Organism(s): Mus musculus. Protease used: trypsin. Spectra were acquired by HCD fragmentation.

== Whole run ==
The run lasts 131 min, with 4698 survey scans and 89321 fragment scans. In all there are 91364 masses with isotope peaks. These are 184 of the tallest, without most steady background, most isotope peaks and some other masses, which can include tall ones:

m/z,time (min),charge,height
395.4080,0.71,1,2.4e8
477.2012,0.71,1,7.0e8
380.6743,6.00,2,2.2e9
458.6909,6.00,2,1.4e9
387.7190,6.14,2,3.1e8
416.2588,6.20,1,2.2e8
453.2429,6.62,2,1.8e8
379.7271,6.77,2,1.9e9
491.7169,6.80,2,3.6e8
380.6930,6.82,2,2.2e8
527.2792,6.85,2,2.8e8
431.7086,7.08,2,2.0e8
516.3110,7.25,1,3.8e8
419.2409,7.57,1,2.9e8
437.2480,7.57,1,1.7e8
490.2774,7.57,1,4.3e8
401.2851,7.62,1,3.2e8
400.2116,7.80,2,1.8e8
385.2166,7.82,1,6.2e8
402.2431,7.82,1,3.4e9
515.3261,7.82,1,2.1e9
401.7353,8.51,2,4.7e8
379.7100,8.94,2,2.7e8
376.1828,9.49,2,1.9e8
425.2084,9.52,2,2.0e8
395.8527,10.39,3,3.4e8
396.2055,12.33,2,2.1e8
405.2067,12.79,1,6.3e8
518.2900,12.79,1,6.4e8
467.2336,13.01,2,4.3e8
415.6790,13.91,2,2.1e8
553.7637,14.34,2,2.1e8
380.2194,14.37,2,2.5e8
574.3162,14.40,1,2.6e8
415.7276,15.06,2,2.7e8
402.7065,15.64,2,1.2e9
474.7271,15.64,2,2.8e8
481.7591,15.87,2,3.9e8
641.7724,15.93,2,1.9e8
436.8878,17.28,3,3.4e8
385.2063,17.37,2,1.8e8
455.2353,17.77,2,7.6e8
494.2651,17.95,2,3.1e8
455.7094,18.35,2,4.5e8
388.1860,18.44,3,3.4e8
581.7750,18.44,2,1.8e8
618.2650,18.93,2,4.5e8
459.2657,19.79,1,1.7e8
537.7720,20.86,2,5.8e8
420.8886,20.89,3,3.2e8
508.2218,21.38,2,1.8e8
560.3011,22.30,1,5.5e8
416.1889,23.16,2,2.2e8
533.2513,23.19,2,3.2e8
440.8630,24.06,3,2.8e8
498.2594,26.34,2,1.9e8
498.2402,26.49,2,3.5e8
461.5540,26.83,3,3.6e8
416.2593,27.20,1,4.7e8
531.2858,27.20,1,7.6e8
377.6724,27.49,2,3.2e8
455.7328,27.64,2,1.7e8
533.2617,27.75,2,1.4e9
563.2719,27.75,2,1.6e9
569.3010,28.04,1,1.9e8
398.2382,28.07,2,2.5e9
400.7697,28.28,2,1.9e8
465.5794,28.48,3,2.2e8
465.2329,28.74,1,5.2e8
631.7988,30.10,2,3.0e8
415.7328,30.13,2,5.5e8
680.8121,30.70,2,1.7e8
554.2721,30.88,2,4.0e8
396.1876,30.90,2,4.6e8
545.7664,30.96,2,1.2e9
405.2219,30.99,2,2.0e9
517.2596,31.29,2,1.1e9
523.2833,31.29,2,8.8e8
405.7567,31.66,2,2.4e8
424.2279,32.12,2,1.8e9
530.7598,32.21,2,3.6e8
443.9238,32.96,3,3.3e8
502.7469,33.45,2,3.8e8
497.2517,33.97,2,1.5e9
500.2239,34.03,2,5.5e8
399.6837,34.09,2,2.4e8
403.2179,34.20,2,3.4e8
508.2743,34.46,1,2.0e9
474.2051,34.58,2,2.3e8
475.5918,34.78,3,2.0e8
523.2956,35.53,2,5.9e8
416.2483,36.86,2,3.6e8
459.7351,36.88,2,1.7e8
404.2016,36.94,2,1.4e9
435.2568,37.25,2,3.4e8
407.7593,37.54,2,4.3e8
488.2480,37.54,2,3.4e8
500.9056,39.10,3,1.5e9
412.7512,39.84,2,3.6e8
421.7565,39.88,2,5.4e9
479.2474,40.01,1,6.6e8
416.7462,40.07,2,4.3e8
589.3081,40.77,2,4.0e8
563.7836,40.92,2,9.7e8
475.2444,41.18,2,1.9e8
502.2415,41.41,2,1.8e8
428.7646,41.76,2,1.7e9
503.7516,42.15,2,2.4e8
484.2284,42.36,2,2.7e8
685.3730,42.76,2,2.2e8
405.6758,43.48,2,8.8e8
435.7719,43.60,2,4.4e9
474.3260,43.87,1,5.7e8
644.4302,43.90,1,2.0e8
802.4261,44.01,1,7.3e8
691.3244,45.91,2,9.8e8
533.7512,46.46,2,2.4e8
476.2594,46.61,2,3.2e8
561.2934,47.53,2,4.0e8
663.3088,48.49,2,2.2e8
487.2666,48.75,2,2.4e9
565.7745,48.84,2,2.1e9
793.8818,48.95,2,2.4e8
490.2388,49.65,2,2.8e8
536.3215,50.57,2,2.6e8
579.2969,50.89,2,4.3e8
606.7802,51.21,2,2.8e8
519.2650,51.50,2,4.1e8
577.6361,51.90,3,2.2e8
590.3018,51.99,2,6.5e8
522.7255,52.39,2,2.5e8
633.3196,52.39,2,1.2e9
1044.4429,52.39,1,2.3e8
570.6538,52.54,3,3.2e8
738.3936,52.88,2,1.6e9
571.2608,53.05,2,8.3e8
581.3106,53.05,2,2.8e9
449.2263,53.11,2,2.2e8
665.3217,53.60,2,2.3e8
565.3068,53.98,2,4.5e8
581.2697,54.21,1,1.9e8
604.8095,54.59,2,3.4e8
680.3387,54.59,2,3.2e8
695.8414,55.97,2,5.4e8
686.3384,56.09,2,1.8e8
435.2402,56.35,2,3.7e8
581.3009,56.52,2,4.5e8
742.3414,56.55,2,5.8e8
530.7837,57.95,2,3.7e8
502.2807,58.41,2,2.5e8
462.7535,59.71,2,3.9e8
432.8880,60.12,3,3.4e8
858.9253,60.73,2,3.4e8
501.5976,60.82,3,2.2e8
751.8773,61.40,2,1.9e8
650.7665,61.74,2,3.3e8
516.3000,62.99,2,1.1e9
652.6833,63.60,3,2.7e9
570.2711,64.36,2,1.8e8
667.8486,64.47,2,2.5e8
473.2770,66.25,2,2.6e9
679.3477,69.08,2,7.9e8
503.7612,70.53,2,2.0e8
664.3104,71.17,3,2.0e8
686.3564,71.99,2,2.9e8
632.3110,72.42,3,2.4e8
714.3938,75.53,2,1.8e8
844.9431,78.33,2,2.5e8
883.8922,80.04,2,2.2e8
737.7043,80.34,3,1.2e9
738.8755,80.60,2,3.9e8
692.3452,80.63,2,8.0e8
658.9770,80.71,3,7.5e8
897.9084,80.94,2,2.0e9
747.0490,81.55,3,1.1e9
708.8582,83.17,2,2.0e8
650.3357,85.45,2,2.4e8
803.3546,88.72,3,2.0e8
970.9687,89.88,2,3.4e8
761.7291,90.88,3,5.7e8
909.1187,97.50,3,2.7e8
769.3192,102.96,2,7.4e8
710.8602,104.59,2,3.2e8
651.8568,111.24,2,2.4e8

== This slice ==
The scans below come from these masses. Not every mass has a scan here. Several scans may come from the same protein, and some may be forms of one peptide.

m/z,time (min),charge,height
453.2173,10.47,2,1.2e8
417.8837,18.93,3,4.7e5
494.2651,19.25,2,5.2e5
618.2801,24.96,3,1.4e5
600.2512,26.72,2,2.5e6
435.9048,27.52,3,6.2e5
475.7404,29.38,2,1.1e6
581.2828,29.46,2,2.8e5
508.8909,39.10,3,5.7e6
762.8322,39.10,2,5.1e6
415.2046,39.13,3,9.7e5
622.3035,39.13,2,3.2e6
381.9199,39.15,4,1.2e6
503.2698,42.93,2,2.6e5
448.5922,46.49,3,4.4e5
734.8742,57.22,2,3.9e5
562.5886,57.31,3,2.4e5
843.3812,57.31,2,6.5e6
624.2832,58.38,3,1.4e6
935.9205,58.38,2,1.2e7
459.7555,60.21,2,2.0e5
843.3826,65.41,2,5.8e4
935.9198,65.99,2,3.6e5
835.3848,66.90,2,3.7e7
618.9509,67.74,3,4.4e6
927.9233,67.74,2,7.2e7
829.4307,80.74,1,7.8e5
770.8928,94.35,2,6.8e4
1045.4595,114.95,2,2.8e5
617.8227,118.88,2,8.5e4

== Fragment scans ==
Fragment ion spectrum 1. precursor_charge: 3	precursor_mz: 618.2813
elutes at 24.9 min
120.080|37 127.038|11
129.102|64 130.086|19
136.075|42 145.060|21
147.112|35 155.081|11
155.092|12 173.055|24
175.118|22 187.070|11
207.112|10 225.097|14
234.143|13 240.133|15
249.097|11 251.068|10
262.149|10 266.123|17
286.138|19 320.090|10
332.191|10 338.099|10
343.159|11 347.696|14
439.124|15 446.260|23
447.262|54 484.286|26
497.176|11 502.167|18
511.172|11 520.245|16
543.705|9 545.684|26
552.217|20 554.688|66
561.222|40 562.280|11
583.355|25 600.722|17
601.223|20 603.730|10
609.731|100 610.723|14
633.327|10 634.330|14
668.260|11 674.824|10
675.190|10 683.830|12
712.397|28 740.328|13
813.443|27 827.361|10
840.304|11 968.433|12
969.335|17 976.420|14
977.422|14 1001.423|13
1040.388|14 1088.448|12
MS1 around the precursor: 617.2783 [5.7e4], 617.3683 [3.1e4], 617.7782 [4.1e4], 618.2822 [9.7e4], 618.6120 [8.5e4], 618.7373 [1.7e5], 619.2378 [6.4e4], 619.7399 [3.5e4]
Assignments: [(147.112, "y_1 +K"), (484.286, "y_4 +SHI"), (583.355, "y_5 +V"), (712.397, "y_6 +E"), (813.443, "y_7 +T"), (683.830, "y_12^2"), (173.055, "b_2 +DG"), (840.304, "b_8"), (1040.388, "b_10 +EA"), (129.102, "y_1-H2O"), (130.086, "y_1-NH3"), (347.696, "y_6-H2O^2"), (674.824, "y_12-H2O^2"), (145.060, "a_2")]
Match: DGEGQHSEEATEVSHIK
P(correct): 0.99
Alternative assignments: -
From: Actin-binding Rho-activating protein (Abra, Q8BUZ1)

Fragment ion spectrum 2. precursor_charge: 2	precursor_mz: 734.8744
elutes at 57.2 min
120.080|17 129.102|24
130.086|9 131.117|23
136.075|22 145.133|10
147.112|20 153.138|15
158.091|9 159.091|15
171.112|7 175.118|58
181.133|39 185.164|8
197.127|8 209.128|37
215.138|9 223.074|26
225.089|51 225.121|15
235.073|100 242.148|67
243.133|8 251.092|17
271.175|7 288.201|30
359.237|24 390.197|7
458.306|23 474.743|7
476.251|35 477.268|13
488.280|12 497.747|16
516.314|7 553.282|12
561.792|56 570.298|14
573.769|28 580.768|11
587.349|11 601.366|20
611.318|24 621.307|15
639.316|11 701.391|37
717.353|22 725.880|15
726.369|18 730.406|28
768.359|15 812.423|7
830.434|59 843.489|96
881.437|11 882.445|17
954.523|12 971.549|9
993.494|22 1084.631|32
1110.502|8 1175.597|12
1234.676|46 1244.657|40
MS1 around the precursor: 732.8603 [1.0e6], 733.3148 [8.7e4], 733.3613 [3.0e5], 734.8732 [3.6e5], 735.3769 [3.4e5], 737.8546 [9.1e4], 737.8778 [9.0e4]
Assignments: [(175.118, "y_1 +R"), (717.353, "y_6"), (830.434, "y_7 +L"), (993.494, "y_8 +Y"), (1234.676, "y_10 +LK"), (235.073, "b_2 +M[Oxidation]S"), (476.251, "b_4 +LK"), (639.316, "b_5 +Y"), (158.091, "y_1-NH3"), (812.423, "y_7-H2O"), (621.307, "b_5-H2O"), (611.318, "a_5"), (725.880, "precursor-H2O^2"), (726.369, "precursor-NH3^2"), (136.075, "imm(Y)")]
Match: M[Oxidation]SLKYLNLSNNR
P(correct): 0.45
Alternative assignments: none of these, probability 0.55
From: Leucine-rich repeats and immunoglobulin-like domains protein 2 (Lrig2, Q52KR2), if the peptide is right

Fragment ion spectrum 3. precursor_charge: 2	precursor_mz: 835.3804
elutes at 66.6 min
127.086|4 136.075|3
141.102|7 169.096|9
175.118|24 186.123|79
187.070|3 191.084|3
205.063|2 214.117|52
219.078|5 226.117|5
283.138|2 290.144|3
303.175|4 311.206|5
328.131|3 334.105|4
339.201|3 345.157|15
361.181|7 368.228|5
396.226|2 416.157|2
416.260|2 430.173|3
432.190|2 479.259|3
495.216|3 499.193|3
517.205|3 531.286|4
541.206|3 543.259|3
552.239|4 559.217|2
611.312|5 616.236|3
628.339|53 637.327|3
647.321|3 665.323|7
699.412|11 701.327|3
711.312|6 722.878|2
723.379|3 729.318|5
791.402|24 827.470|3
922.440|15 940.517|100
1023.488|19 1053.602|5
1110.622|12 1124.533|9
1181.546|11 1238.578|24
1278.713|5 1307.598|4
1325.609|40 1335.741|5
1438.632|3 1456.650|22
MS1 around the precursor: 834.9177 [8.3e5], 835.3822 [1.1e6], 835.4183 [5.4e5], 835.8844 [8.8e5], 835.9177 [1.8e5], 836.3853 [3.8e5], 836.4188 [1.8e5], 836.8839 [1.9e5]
Assignments: [(175.118, "y_1 +R"), (290.144, "y_2 +D"), (361.181, "y_3 +A"), (531.286, "y_5 +GI"), (628.339, "y_6 +P"), (791.402, "y_7 +Y"), (922.440, "y_8 +M"), (1023.488, "y_9 +T"), (1124.533, "y_10 +T"), (1181.546, "y_11 +G"), (1238.578, "y_12 +G"), (1325.609, "y_13 +S"), (1456.650, "y_14 +M"), (214.117, "b_2 +NV"), (345.157, "b_3 +M"), (432.190, "b_4 +S"), (611.312, "y_6-NH3"), (1307.598, "y_13-H2O"), (1438.632, "y_14-H2O"), (328.131, "b_3-NH3"), (186.123, "a_2"), (187.070, "internal AD"), (191.084, "internal MS-CO"), (219.078, "internal MS"), (339.201, "internal PGIA"), (136.075, "imm(Y)")]
Match: NVMSGGTTMYPGIADR
P(correct): 0.99
Alternative assignments: -
From: Actin, alpha skeletal muscle (Acta1, P68134)

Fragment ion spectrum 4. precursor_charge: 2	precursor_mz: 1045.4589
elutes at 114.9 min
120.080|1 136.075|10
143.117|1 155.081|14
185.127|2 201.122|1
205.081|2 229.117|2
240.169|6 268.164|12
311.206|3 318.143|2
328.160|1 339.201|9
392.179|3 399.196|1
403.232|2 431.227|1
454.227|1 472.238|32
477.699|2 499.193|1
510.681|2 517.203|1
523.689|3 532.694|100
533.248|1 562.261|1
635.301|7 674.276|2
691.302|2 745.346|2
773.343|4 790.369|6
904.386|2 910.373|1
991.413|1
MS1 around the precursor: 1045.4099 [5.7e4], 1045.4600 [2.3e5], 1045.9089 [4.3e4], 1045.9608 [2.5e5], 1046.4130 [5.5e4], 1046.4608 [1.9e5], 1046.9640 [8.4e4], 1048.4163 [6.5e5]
Assignments: [(205.081, "y_2 +AD"), (472.238, "y_5 +PGI"), (635.301, "y_6 +Y"), (229.117, "b_2 +DL"), (392.179, "b_3 +Y"), (691.302, "b_6 +ANN"), (790.369, "b_7 +V"), (454.227, "y_5-H2O"), (674.276, "b_6-NH3"), (773.343, "b_7-NH3"), (904.386, "b_8-NH3"), (991.413, "b_9-NH3"), (201.122, "a_2"), (268.164, "internal PGI"), (318.143, "internal YPG"), (328.160, "internal NNV"), (339.201, "internal PGIA"), (399.196, "internal ANNV"), (431.227, "internal YPGI"), (136.075, "imm(Y)")]
Match: DLYANNVMSGGTTMYPGIAD
P(correct): 0.90
Alternative assignments: -
From: Actin, alpha skeletal muscle (Acta1, P68134)

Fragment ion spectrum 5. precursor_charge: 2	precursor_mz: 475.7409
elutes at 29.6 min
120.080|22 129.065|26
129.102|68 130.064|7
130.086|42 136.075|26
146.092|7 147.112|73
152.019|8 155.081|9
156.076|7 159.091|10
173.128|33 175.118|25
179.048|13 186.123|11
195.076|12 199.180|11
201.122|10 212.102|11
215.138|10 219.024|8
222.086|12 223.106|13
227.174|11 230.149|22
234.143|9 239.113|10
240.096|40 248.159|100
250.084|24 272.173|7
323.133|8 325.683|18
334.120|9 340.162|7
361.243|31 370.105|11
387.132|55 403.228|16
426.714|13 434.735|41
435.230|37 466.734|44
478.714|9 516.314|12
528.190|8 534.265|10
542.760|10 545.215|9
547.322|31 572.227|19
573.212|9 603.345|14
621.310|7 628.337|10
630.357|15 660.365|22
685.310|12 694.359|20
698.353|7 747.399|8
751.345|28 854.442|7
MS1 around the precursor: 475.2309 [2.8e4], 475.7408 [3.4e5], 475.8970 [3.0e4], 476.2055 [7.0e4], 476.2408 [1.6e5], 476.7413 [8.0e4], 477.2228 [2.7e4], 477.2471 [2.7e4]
Assignments: [(147.112, "y_1 +K"), (248.159, "y_2 +T"), (361.243, "y_3 +I"), (547.322, "y_4 +W"), (694.359, "y_5 +M[Oxidation]"), (129.102, "y_1-H2O"), (130.086, "y_1-NH3"), (230.149, "y_2-H2O"), (630.357, "y_5-CH4SO"), (239.113, "b_2-H2O"), (240.096, "b_2-NH3"), (340.162, "b_3-CH4SO"), (387.132, "b_3-NH3"), (572.227, "b_4-H2O"), (573.212, "b_4-NH3"), (685.310, "b_5-H2O"), (466.734, "precursor-H2O^2"), (215.138, "internal IT"), (334.120, "internal M[Oxidation]W"), (159.091, "imm(W)")]
Match: QQM[Oxidation]WITK
P(correct): 0.99
Alternative assignments: -
From: Actin, alpha skeletal muscle (Acta1, P68134)

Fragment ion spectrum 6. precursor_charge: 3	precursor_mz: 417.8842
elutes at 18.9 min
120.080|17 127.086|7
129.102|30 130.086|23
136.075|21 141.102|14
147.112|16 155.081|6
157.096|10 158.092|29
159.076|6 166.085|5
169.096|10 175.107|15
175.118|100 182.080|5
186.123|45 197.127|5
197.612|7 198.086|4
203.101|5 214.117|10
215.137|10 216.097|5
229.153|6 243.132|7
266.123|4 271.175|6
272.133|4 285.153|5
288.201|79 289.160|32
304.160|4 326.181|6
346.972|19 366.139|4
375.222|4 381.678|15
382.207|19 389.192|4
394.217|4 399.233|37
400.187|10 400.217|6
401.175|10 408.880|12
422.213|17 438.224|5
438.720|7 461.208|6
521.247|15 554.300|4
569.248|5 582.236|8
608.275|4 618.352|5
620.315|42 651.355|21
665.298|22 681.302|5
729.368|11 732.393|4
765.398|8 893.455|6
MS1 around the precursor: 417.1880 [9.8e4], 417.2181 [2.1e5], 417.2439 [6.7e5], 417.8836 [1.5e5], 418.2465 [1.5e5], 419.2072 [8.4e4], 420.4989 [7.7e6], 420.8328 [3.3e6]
Assignments: [(175.118, "y_1 +R"), (304.160, "y_2 +E"), (554.300, "y_4 +HI"), (651.355, "y_5 +P"), (326.181, "y_5^2"), (765.398, "y_6 +N"), (893.455, "y_7 +Q"), (203.101, "b_2 +TT"), (158.092, "y_1-NH3"), (399.233, "y_3-H2O"), (400.217, "y_3-NH3"), (438.224, "y_7-H2O^2"), (438.720, "y_7-NH3^2"), (175.107, "a_2"), (285.153, "internal GVQ")]
Match: TTGVQNPHIER
P(correct): 0.99
Alternative assignments: -
From: Dual specificity mitogen-activated protein kinase kinase 4 (Map2k4, P47809)

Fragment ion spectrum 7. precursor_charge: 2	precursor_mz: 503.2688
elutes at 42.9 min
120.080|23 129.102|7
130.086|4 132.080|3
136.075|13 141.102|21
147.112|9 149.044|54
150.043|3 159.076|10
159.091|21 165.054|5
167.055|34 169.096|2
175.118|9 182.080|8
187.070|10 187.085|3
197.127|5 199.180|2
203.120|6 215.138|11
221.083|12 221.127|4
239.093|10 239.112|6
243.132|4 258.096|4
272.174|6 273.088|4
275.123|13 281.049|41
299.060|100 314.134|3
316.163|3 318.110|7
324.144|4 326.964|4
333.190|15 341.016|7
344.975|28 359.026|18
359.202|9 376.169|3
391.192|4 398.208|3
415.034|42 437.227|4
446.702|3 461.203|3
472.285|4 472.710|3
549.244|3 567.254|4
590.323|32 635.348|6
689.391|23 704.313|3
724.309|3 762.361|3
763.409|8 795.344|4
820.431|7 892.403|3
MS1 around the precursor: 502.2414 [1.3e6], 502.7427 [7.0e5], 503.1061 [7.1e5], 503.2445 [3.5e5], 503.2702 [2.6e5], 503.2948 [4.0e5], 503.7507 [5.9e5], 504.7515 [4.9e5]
Assignments: [(175.118, "y_1 +R"), (359.202, "y_3 +PS"), (472.285, "y_4 +L"), (635.348, "y_5 +Y"), (763.409, "y_6 +Q"), (243.132, "b_2 +LE"), (215.138, "a_2"), (136.075, "imm(Y)")]
Match: LEQYLPSR
P(correct): 0.75
Alternative assignments: none of these, probability 0.25
From: Choline/ethanolamine kinase (Chkb, O55229), if the peptide is right

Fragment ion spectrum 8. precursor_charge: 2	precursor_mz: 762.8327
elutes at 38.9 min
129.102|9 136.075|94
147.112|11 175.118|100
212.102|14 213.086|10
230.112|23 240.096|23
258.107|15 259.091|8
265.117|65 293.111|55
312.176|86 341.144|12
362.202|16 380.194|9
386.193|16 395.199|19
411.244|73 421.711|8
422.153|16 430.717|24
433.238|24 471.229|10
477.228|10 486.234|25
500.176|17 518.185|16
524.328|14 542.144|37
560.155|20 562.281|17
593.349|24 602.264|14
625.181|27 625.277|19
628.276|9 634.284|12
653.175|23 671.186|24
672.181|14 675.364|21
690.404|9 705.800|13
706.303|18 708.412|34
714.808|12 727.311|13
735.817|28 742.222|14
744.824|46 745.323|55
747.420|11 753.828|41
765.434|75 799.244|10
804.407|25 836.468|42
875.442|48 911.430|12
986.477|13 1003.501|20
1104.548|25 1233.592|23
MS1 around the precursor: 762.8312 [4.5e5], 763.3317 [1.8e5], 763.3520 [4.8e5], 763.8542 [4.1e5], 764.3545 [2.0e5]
Assignments: [(175.118, "y_1 +R"), (312.176, "y_2 +H"), (411.244, "y_3 +V"), (524.328, "y_4 +I"), (708.412, "y_6 +PS"), (765.434, "y_7 +G"), (836.468, "y_8 +A"), (634.284, "y_11^2 +YD[Cation:Al]E"), (258.107, "b_2 +QE"), (560.155, "b_4 +YD[Cation:Al]"), (593.349, "y_5-H2O"), (690.404, "y_6-H2O"), (747.420, "y_7-H2O"), (625.277, "y_11-H2O^2"), (240.096, "b_2-H2O"), (542.144, "b_4-H2O"), (671.186, "b_5-H2O"), (742.222, "b_6-H2O"), (799.244, "b_7-H2O"), (230.112, "a_2"), (753.828, "precursor-H2O^2"), (265.117, "internal EY-CO"), (293.111, "internal EY"), (136.075, "imm(Y)")]
Match: QEYDEAGPSIVHR, carrying an aluminium ion in place of three protons (+23.958 Da) at an undetermined site
P(correct): 0.90
Alternative assignments: -
From: Actin, alpha skeletal muscle (Acta1, P68134) (or a close relative)

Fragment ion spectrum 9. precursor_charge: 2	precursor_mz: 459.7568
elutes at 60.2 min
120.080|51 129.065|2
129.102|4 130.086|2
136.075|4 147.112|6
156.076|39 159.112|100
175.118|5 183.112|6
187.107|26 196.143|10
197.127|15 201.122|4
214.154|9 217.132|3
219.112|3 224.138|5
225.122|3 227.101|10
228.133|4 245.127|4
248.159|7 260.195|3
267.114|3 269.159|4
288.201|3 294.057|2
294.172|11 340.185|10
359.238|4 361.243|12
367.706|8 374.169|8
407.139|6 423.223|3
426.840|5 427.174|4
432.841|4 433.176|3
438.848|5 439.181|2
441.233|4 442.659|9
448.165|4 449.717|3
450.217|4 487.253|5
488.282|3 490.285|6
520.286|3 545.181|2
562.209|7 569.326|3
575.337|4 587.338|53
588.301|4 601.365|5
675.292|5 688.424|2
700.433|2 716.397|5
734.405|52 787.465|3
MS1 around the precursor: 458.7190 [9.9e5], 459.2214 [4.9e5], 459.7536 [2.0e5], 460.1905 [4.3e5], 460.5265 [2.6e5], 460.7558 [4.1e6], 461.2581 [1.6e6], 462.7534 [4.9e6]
Assignments: no assignments
Match: no peptide assigned

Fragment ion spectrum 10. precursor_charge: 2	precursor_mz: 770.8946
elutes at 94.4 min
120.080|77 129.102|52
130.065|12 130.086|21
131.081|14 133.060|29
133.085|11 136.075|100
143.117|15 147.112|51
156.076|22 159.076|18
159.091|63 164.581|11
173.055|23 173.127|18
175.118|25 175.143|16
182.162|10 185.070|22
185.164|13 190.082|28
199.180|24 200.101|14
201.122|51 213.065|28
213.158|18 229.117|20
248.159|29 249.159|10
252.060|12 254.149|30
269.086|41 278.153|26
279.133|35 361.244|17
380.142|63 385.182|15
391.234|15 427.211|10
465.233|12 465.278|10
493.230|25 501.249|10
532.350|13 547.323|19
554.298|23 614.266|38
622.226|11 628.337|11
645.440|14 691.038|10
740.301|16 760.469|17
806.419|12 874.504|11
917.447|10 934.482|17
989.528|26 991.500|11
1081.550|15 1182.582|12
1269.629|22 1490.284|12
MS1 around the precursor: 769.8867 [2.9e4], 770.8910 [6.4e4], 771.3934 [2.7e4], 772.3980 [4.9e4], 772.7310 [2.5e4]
Against scan 5, the neutral mass is about 590.31 Da heavier. The peaks in common include that scan's y_1, y_2, y_3 and y_4.
Assignments: [(147.112, "y_1 +K"), (248.159, "y_2 +T"), (361.244, "y_3 +I"), (547.323, "y_4 +W"), (806.419, "y_6 +QM"), (934.482, "y_7 +Q"), (1081.550, "y_8 +F"), (1182.582, "y_9 +T"), (1269.629, "y_10 +S"), (159.076, "b_2 +AS"), (129.102, "y_1-H2O"), (130.086, "y_1-NH3"), (917.447, "y_7-NH3"), (254.149, "b_3-H2O"), (131.081, "a_2"), (120.080, "imm(F)"), (159.091, "imm(W)")]
Match: ASLSTFQQMWITK
P(correct): 0.99
Alternative assignments: -
From: Actin, alpha skeletal muscle (Acta1, P68134)

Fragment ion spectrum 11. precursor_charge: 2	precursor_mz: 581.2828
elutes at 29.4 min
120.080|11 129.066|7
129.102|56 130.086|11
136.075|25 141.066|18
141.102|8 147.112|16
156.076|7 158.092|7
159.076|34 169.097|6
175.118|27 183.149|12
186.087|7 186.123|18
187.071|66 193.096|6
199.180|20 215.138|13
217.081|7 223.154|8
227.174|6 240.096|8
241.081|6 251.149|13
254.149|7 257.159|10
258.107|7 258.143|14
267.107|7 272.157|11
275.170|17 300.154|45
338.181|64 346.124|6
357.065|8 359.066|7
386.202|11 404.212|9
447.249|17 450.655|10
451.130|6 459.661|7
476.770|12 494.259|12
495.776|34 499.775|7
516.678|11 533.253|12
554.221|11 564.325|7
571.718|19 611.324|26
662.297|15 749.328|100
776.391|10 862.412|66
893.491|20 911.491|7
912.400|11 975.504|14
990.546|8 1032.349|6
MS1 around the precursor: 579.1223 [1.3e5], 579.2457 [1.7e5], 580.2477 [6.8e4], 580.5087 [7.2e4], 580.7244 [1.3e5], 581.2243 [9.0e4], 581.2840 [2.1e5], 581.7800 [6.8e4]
Assignments: [(147.112, "y_1 +K"), (275.170, "y_2 +Q"), (404.212, "y_3 +E"), (533.253, "y_4 +E"), (662.297, "y_5 +E"), (749.328, "y_6 +S"), (862.412, "y_7 +L"), (975.504, "y_8 +I"), (187.071, "b_2 +GE"), (300.154, "b_3 +I"), (129.102, "y_1-H2O"), (130.086, "y_1-NH3"), (257.159, "y_2-H2O"), (258.143, "y_2-NH3"), (386.202, "y_3-H2O"), (159.076, "a_2"), (272.157, "a_3"), (199.180, "internal IL-CO"), (217.081, "internal SE"), (227.174, "internal IL"), (240.096, "internal EQ-H2O"), (258.107, "internal EQ"), (346.124, "internal SEE")]
Match: GEILSEEEQK
P(correct): 0.99
Alternative assignments: -
From: Choline/ethanolamine kinase (Chkb, O55229)

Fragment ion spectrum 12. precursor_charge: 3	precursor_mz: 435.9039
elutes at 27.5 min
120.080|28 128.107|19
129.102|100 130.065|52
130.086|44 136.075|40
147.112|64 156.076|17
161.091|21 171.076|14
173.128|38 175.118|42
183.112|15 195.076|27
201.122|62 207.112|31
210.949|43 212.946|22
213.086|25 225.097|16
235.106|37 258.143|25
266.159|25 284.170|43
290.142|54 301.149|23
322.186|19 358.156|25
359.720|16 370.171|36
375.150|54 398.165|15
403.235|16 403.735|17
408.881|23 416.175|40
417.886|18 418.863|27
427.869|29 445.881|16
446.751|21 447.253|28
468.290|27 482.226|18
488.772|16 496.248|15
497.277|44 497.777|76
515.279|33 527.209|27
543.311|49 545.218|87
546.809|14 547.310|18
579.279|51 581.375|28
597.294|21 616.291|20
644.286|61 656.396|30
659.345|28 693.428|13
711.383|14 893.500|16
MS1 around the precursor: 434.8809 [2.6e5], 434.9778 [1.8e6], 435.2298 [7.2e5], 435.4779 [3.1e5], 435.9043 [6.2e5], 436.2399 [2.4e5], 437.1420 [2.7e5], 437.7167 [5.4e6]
Assignments: [(147.112, "y_1 +K"), (482.226, "y_4 +STM[Oxidation]"), (579.279, "y_5 +P"), (290.142, "y_5^2"), (258.143, "b_2 +KE"), (543.311, "b_5 +ITA"), (656.396, "b_6 +L"), (129.102, "y_1-H2O"), (130.086, "y_1-NH3"), (515.279, "y_5-CH4SO"), (893.500, "b_9-H2O"), (447.253, "b_9-H2O^2"), (497.777, "b_10-H2O^2")]
Match: KEITALAPSTM[Oxidation]K
P(correct): 0.95
Alternative assignments: -
From: Actin, alpha skeletal muscle (Acta1, P68134) (or a close relative)

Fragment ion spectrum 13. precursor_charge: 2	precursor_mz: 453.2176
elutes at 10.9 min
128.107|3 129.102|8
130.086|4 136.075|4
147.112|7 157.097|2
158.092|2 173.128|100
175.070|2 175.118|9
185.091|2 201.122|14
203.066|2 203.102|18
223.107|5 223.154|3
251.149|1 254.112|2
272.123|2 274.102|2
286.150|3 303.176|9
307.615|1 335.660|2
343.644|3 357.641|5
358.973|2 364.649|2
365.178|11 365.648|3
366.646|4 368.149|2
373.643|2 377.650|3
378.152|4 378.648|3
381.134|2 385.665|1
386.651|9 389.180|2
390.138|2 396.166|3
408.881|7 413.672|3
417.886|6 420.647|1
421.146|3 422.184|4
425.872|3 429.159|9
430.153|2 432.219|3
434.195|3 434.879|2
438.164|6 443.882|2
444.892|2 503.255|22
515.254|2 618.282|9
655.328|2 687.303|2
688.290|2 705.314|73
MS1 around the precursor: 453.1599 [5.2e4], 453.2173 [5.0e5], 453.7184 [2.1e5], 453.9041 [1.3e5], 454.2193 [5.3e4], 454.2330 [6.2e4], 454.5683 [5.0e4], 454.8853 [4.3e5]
Assignments: no assignments
Match: no reliable match

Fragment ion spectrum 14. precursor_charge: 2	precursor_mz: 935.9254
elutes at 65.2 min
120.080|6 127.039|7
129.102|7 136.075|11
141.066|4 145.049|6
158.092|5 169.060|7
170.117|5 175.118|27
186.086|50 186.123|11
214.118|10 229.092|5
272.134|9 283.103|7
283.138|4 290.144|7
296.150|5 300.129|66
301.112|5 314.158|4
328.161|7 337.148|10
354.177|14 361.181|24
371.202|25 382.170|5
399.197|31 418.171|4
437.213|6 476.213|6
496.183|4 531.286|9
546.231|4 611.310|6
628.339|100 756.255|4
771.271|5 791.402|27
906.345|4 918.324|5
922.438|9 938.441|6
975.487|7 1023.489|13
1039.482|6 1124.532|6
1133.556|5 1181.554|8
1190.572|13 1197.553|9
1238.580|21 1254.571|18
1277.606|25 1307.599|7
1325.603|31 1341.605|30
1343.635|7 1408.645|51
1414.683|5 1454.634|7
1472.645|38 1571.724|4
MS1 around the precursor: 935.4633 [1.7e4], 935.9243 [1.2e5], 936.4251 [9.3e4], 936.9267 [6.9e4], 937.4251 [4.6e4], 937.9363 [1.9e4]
Compared with scan 3, this peptide measures about 201.09 Da heavier. Recurring here: scan 3's y_6, y_7, y_8, y_9, y_10, y_11, y_12 and y_13.
Assignments: [(175.118, "y_1 +R"), (290.144, "y_2 +D"), (361.181, "y_3 +A"), (531.286, "y_5 +GI"), (628.339, "y_6 +P"), (791.402, "y_7 +Y"), (922.438, "y_8 +M"), (1023.489, "y_9 +T"), (1124.532, "y_10 +T"), (1181.554, "y_11 +G"), (1238.580, "y_12 +G"), (1325.603, "y_13 +S"), (1472.645, "y_14 +M[Oxidation]"), (1571.724, "y_15 +V"), (186.086, "b_2 +AN"), (300.129, "b_3 +N"), (399.197, "b_4 +V"), (546.231, "b_5 +M[Oxidation]"), (611.310, "y_6-NH3"), (1307.599, "y_13-H2O"), (1408.645, "y_14-CH4SO"), (1454.634, "y_14-H2O"), (169.060, "b_2-NH3"), (283.103, "b_3-NH3"), (382.170, "b_4-NH3"), (158.092, "a_2"), (272.134, "a_3"), (371.202, "a_4"), (186.123, "internal NV-CO"), (214.118, "internal NV"), (229.092, "internal NN"), (328.161, "internal NNV"), (136.075, "imm(Y)")]
Match: ANNVM[Oxidation]SGGTTMYPGIADR
P(correct): 0.99
Alternative assignments: -
From: Actin, alpha skeletal muscle (Acta1, P68134)

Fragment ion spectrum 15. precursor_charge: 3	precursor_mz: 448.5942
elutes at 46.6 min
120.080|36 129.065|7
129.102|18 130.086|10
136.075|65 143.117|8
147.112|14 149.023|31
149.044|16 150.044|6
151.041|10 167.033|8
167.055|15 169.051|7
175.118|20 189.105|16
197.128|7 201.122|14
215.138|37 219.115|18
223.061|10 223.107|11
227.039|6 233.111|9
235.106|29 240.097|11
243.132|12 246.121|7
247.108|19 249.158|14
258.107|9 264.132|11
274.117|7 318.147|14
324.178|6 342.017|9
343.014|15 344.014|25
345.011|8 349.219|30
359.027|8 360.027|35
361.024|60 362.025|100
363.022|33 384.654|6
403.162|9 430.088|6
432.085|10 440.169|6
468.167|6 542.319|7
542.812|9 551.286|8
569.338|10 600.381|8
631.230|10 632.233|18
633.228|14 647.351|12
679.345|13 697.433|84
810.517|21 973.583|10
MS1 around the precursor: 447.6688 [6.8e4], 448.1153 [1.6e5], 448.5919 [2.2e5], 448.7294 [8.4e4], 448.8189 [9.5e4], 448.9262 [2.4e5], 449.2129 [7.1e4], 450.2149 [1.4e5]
Assignments: [(147.112, "y_1 +K"), (600.381, "y_5"), (697.433, "y_6 +P"), (349.219, "y_6^2"), (810.517, "y_7 +L"), (973.583, "y_8 +Y"), (243.132, "b_2 +LE"), (129.102, "y_1-H2O"), (130.086, "y_1-NH3"), (542.319, "y_9-H2O^2"), (542.812, "y_9-NH3^2"), (215.138, "a_2"), (136.075, "imm(Y)")]
Match: LEQYLPSRPLK
P(correct): 0.99
Alternative assignments: -
From: Choline/ethanolamine kinase (Chkb, O55229)

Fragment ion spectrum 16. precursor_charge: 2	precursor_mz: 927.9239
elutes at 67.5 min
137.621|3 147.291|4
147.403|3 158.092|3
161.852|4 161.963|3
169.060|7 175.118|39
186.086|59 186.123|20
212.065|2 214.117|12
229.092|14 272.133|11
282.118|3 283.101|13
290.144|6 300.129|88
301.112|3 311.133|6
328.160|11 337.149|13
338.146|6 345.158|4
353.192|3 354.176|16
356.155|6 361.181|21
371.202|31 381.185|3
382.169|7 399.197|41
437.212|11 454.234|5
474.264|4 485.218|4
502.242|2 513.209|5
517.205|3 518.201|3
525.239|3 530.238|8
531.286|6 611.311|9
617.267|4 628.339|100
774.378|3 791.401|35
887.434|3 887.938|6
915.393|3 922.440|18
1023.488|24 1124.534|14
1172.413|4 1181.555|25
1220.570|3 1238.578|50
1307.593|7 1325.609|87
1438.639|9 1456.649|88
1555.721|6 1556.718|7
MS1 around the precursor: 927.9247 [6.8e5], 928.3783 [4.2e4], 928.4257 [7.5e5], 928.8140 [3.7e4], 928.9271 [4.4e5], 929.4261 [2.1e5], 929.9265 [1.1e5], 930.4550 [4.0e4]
Relative to scan 14, the neutral mass is about 16.00 Da lighter. The peaks in common include that scan's y_6, y_7, y_8, y_9, y_10, y_11, y_12 and y_13. Shifted by that mass: that scan's b_5 to 530.238, y_14 to 1456.649, y_15 to 1555.721.
Assignments: [(175.118, "y_1 +R"), (290.144, "y_2 +D"), (361.181, "y_3 +A"), (474.264, "y_4 +I"), (531.286, "y_5 +G"), (628.339, "y_6 +P"), (791.401, "y_7 +Y"), (922.440, "y_8 +M"), (1023.488, "y_9 +T"), (1124.534, "y_10 +T"), (1181.555, "y_11 +G"), (1238.578, "y_12 +G"), (1325.609, "y_13 +S"), (1456.649, "y_14 +M"), (1555.721, "y_15 +V"), (186.086, "b_2 +AN"), (300.129, "b_3 +N"), (399.197, "b_4 +V"), (530.238, "b_5 +M"), (617.267, "b_6 +S"), (611.311, "y_6-NH3"), (774.378, "y_7-NH3"), (1220.570, "y_12-H2O"), (1307.593, "y_13-H2O"), (1438.639, "y_14-H2O"), (169.060, "b_2-NH3"), (282.118, "b_3-H2O"), (283.101, "b_3-NH3"), (381.185, "b_4-H2O"), (382.169, "b_4-NH3"), (513.209, "b_5-NH3"), (915.393, "b_10-H2O"), (158.092, "a_2"), (272.133, "a_3"), (371.202, "a_4"), (502.242, "a_5"), (186.123, "internal NV-CO"), (214.117, "internal NV"), (229.092, "internal NN"), (328.160, "internal NNV"), (345.158, "internal NVM"), (1556.718, "y_15 iso1")]
Match: ANNVMSGGTTMYPGIADR
P(correct): 0.99
Alternative assignments: -
From: Actin, alpha skeletal muscle (Acta1, P68134)

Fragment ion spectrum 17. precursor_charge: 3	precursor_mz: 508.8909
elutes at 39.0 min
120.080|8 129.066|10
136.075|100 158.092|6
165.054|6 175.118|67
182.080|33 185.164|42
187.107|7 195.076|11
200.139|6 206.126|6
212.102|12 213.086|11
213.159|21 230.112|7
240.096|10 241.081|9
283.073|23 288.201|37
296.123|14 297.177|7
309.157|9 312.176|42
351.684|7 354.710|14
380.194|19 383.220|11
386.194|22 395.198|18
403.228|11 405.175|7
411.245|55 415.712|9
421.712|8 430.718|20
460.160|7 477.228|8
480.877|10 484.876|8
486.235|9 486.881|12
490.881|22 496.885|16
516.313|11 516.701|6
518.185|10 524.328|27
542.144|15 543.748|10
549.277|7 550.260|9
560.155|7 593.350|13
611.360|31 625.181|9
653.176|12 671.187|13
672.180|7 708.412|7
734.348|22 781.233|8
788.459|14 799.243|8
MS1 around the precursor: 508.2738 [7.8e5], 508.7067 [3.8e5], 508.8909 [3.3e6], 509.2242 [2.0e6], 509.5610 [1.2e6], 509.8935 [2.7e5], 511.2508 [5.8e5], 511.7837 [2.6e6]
Same neutral mass as scan 8, at another charge and at about the same time. A modification may sit on another residue here, which would move the fragments between the two sites. Recurring here: scan 8's y_1, y_2, y_3, y_4 and y_6.
Assignments: [(175.118, "y_1 +R"), (312.176, "y_2 +H"), (411.245, "y_3 +V"), (206.126, "y_3^2"), (524.328, "y_4 +I"), (611.360, "y_5 +S"), (708.412, "y_6 +P"), (354.710, "y_6^2"), (383.220, "y_7^2 +G"), (158.092, "y_1-NH3"), (593.350, "y_5-H2O"), (297.177, "y_5-H2O^2"), (486.235, "y_9-H2O^2"), (543.748, "y_10-H2O^2"), (240.096, "b_2-H2O"), (241.081, "b_2-NH3"), (518.185, "b_4-H2O"), (671.187, "b_5-H2O"), (799.243, "b_7-H2O"), (230.112, "a_2"), (129.066, "internal AG"), (185.164, "internal IV-CO"), (213.159, "internal IV"), (136.075, "imm(Y)")]
Match: QEYDEAGPSIVHR, carrying an aluminium ion in place of three protons (+23.958 Da) at an undetermined site
P(correct): 0.90
Alternative assignments: -
From: Actin, alpha skeletal muscle (Acta1, P68134) (or a close relative)

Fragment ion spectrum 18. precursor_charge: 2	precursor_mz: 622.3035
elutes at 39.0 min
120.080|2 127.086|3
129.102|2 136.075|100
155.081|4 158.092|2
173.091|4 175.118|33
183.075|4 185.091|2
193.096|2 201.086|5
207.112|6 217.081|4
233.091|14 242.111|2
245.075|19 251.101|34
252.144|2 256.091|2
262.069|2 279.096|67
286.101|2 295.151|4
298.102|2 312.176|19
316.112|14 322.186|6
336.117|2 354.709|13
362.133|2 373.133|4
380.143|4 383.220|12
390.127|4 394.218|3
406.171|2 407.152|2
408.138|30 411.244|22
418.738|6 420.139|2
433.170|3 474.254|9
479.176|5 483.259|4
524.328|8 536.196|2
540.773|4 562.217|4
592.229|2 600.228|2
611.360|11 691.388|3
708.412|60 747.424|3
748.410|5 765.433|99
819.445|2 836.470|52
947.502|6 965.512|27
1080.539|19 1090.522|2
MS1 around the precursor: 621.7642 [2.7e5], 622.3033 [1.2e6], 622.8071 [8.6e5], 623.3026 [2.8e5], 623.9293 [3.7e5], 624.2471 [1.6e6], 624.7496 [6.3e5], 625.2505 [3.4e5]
Against scan 8, this peptide measures about 281.06 Da lighter. The two peak together, so the shorter may have broken off the longer in the ion source. The peaks in common include scan 8's y_1, y_2, y_3, y_4, y_6, y_7 and y_8. Shifted by that mass: scan 8's b_4 to 279.096 (b_2 here).
Assignments: [(175.118, "y_1 +R"), (312.176, "y_2 +H"), (411.244, "y_3 +V"), (524.328, "y_4 +I"), (611.360, "y_5 +S"), (708.412, "y_6 +P"), (354.709, "y_6^2"), (765.433, "y_7 +G"), (383.220, "y_7^2"), (836.470, "y_8 +A"), (418.738, "y_8^2"), (965.512, "y_9 +E"), (483.259, "y_9^2"), (1080.539, "y_10 +D"), (540.773, "y_10^2"), (279.096, "b_2 +YD"), (408.138, "b_3 +E"), (479.176, "b_4 +A"), (536.196, "b_5 +G"), (158.092, "y_1-NH3"), (295.151, "y_2-NH3"), (394.218, "y_3-NH3"), (691.388, "y_6-NH3"), (747.424, "y_7-H2O"), (748.410, "y_7-NH3"), (819.445, "y_8-NH3"), (947.502, "y_9-H2O"), (474.254, "y_9-H2O^2"), (390.127, "b_3-H2O"), (251.101, "a_2"), (380.143, "a_3"), (127.086, "internal GP-CO"), (155.081, "internal GP"), (173.091, "internal EA-CO"), (183.075, "internal EA-H2O"), (185.091, "internal PS"), (201.086, "internal EA"), (217.081, "internal DE-CO"), (242.111, "internal GPS"), (245.075, "internal DE"), (298.102, "internal DEA-H2O"), (316.112, "internal DEA"), (373.133, "internal DEAG"), (136.075, "imm(Y)")]
Match: YDEAGPSIVHR
P(correct): 0.99
Alternative assignments: -
From: Actin, alpha skeletal muscle (Acta1, P68134) (or a close relative)

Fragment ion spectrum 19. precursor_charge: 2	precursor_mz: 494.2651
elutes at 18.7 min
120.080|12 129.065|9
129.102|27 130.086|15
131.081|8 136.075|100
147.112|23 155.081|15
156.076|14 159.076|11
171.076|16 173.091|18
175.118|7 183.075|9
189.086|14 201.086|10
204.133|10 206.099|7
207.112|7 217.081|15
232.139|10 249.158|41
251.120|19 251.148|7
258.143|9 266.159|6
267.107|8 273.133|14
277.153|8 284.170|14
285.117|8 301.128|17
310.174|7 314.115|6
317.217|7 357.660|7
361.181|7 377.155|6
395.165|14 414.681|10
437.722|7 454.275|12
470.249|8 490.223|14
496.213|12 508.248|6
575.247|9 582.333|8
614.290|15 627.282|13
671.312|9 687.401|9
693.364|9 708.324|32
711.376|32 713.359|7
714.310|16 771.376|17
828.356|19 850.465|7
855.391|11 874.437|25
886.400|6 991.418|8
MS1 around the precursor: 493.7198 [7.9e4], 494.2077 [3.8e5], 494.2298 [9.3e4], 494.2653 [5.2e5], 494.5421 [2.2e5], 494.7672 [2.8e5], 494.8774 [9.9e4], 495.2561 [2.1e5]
Assignments: [(147.112, "y_1 +K"), (687.401, "y_6"), (850.465, "y_7 +Y"), (301.128, "b_2 +HY"), (614.290, "b_5 +LAE"), (713.359, "b_6 +V"), (129.102, "y_1-H2O"), (130.086, "y_1-NH3"), (258.143, "y_2-NH3"), (273.133, "a_2"), (136.075, "imm(Y)")]
Match: HYLAEVQK
P(correct): 0.90
Alternative assignments: -
From: Choline/ethanolamine kinase (Chkb, O55229)
Likely also present: LYEQHLGK, charge 2, m/z 494.27; its peaks: y_2 204.133, b_2 277.153, y_3 317.217, y_4 454.275, y_5 582.333, b_5 671.312, y_6 711.376, y_7 874.437

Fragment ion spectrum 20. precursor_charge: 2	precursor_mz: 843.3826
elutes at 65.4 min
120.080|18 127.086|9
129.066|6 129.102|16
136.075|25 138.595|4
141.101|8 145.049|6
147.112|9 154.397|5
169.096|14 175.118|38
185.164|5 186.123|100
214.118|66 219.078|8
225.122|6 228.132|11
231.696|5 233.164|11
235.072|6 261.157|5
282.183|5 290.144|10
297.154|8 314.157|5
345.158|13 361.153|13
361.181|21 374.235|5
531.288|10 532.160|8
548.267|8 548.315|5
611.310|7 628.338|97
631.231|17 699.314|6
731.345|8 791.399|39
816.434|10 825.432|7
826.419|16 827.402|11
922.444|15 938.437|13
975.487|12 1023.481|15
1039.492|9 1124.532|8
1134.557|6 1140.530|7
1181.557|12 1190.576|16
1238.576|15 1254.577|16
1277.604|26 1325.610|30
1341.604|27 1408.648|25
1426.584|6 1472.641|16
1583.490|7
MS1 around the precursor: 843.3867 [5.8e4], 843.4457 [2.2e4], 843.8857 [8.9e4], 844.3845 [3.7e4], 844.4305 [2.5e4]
Compared with scan 3, this peptide measures about 16.00 Da heavier. The peaks in common include that scan's y_6, y_7, y_8, y_9, y_10, y_11, y_12 and y_13. Shifted by that mass: that scan's b_3 to 361.153, y_14 to 1472.641.
Assignments: [(175.118, "y_1 +R"), (290.144, "y_2 +D"), (361.181, "y_3 +A"), (531.288, "y_5 +GI"), (628.338, "y_6 +P"), (791.399, "y_7 +Y"), (922.444, "y_8 +M"), (1023.481, "y_9 +T"), (1124.532, "y_10 +T"), (1181.557, "y_11 +G"), (1238.576, "y_12 +G"), (1325.610, "y_13 +S"), (1472.641, "y_14 +M[Oxidation]"), (214.118, "b_2 +NV"), (361.153, "b_3 +M[Oxidation]"), (611.310, "y_6-NH3"), (1408.648, "y_14-CH4SO"), (297.154, "b_3-CH4SO"), (186.123, "a_2"), (235.072, "internal M[Oxidation]S"), (136.075, "imm(Y)")]
Match: NVM[Oxidation]SGGTTMYPGIADR
P(correct): 0.98
Alternative assignments: -
From: Actin, alpha skeletal muscle (Acta1, P68134)

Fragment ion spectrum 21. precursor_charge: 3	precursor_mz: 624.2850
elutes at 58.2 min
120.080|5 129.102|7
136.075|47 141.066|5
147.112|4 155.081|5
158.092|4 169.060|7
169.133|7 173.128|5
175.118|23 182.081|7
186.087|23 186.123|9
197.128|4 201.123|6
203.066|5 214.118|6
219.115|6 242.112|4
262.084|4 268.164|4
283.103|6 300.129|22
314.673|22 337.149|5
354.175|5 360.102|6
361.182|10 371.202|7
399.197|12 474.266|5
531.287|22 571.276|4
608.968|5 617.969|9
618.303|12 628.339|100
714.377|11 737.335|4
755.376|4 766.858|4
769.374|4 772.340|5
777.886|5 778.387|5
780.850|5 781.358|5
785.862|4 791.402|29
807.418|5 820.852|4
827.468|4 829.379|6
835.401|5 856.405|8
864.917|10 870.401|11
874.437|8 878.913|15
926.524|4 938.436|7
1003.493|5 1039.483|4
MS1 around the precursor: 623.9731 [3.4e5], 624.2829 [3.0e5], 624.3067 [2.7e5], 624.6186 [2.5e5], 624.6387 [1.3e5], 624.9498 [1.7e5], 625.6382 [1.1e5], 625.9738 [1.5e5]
Same neutral mass as scan 14, at another charge, but 7 min earlier. A modification may sit on another residue here, which would move the fragments between the two sites. Recurring here: scan 14's b_2, b_3, b_4, y_1, y_3, y_5, y_6 and y_7.
Assignments: [(175.118, "y_1 +R"), (361.182, "y_3 +AD"), (474.266, "y_4 +I"), (531.287, "y_5 +G"), (628.339, "y_6 +P"), (314.673, "y_6^2"), (791.402, "y_7 +Y"), (938.436, "y_8 +M[Oxidation]"), (1039.483, "y_9 +T"), (186.087, "b_2 +AN"), (300.129, "b_3 +N"), (399.197, "b_4 +V"), (874.437, "y_8-CH4SO"), (169.060, "b_2-NH3"), (283.103, "b_3-NH3"), (158.092, "a_2"), (371.202, "a_4"), (155.081, "internal PG"), (186.123, "internal NV-CO"), (214.118, "internal NV"), (268.164, "internal PGI"), (136.075, "imm(Y)")]
Match: ANNVMSGGTTM[Oxidation]YPGIADR
P(correct): 0.99
Alternative assignments: -
From: Actin, alpha skeletal muscle (Acta1, P68134)

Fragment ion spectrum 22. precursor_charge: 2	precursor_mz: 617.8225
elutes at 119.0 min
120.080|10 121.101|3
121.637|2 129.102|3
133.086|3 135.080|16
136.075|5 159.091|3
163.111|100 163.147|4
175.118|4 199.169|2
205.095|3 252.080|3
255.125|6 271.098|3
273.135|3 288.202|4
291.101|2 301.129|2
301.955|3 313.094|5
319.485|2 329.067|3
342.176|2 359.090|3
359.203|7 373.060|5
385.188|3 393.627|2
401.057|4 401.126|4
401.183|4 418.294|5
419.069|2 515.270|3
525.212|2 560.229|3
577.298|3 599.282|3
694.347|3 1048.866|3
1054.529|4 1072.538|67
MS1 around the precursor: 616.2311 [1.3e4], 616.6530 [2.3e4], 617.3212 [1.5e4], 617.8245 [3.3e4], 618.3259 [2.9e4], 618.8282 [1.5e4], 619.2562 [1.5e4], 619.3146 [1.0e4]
Assignments: no assignments
Match: no peptide assigned

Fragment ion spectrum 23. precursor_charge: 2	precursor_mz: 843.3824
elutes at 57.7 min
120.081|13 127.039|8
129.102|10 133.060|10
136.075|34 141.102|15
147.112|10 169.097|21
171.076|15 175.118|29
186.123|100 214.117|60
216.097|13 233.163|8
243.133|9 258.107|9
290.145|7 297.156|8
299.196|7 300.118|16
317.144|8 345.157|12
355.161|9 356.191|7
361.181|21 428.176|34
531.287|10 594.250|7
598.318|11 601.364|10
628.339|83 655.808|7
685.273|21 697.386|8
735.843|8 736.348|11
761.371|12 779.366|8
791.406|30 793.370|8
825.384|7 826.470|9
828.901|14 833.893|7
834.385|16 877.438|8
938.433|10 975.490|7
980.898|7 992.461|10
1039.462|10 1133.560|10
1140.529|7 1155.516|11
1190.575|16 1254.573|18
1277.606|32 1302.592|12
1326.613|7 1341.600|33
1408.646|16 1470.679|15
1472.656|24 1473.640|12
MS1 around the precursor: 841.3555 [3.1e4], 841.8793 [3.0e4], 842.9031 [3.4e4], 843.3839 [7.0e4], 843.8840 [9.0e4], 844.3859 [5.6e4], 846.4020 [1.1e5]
The same precursor as scan 20, but 8 min earlier. A modification may sit on another residue here, which would move the fragments between the two sites. The peaks in common include that scan's b_2, y_1, y_2, y_3, y_5, y_6, y_7 and y_14.
Assignments: [(175.118, "y_1 +R"), (290.145, "y_2 +D"), (361.181, "y_3 +A"), (531.287, "y_5 +GI"), (628.339, "y_6 +P"), (791.406, "y_7 +Y"), (938.433, "y_8 +M[Oxidation]"), (1140.529, "y_10 +TT"), (1254.573, "y_12 +GG"), (1341.600, "y_13 +S"), (1472.656, "y_14 +M"), (214.117, "b_2 +NV"), (345.157, "b_3 +M"), (975.490, "y_9-CH4SO"), (1133.560, "y_11-CH4SO"), (1190.575, "y_12-CH4SO"), (1277.606, "y_13-CH4SO"), (1408.646, "y_14-CH4SO"), (186.123, "a_2"), (834.385, "precursor-H2O^2"), (216.097, "internal GGT"), (317.144, "internal GGTT"), (136.075, "imm(Y)")]
Match: NVMSGGTTM[Oxidation]YPGIADR
P(correct): 0.99
Alternative assignments: -
From: Actin, alpha skeletal muscle (Acta1, P68134)

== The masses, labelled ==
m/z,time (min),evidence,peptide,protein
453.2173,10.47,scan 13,not assigned,-
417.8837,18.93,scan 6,TTGVQNPHIER,Map2k4
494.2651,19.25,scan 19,HYLAEVQK,Chkb
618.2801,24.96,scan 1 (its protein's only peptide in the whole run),DGEGQHSEEATEVSHIK,Abra (rests on one peptide)
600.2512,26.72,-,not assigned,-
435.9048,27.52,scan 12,KEITALAPSTM[Oxidation]K,Acta1 (or a close relative)
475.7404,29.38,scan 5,QQM[Oxidation]WITK,Acta1
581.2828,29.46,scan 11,GEILSEEEQK,Chkb
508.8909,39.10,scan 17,QEYDEAGPSIVHR with an aluminium ion in place of three protons (+23.958 Da) (unlocalised),Acta1 (or a close relative)
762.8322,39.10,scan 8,"QEYDEAGPSIVHR, carrying an aluminium ion in place of three protons (+23.958 Da) at an undetermined site",Acta1 (or a close relative)
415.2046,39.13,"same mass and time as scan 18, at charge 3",YDEAGPSIVHR,Acta1 (or a close relative)
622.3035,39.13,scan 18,YDEAGPSIVHR,Acta1 (or a close relative)
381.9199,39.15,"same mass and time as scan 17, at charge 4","QEYDEAGPSIVHR, carrying an aluminium ion in place of three protons (+23.958 Da) at an undetermined site",Acta1 (or a close relative)
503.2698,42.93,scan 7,LEQYLPSR (uncertain),"Chkb, if the peptide is right"
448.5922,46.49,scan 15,LEQYLPSRPLK,Chkb
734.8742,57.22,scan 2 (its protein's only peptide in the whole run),M[Oxidation]SLKYLNLSNNR (only a guess),"Lrig2, if the peptide is right (rests on one peptide)"
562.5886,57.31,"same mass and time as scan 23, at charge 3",NVMSGGTTM[Oxidation]YPGIADR,Acta1
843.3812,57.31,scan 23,NVMSGGTTM[Oxidation]YPGIADR,Acta1
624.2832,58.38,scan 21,ANNVMSGGTTM[Oxidation]YPGIADR,Acta1
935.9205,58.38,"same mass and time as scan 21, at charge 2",ANNVMSGGTTM[Oxidation]YPGIADR,Acta1
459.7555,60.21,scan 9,not assigned,-
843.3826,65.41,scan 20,NVM[Oxidation]SGGTTMYPGIADR,Acta1
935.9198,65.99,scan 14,ANNVM[Oxidation]SGGTTMYPGIADR,Acta1
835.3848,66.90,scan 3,NVMSGGTTMYPGIADR,Acta1
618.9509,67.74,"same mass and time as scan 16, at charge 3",ANNVMSGGTTMYPGIADR,Acta1
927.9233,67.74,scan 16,ANNVMSGGTTMYPGIADR,Acta1
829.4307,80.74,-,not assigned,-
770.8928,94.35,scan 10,ASLSTFQQMWITK,Acta1
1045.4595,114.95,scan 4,DLYANNVMSGGTTMYPGIAD,Acta1
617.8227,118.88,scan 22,not assigned,-

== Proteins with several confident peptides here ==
- Scans 3, 4, 5, 8, 10, 12, 14, 16, 17, 18, 20, 21 and 23: 8 peptides of Actin, alpha skeletal muscle (Acta1, P68134). These scans cover residues 294-314, 317-328 and 349-374 of its 377 residues. 3 of the peptides could also come from a close relative.
- Scans 11, 15 and 19: 3 peptides of Choline/ethanolamine kinase (Chkb, O55229). These scans cover residues 144-154 and 315-332 of its 394 residues. Scan 7 may belong here too.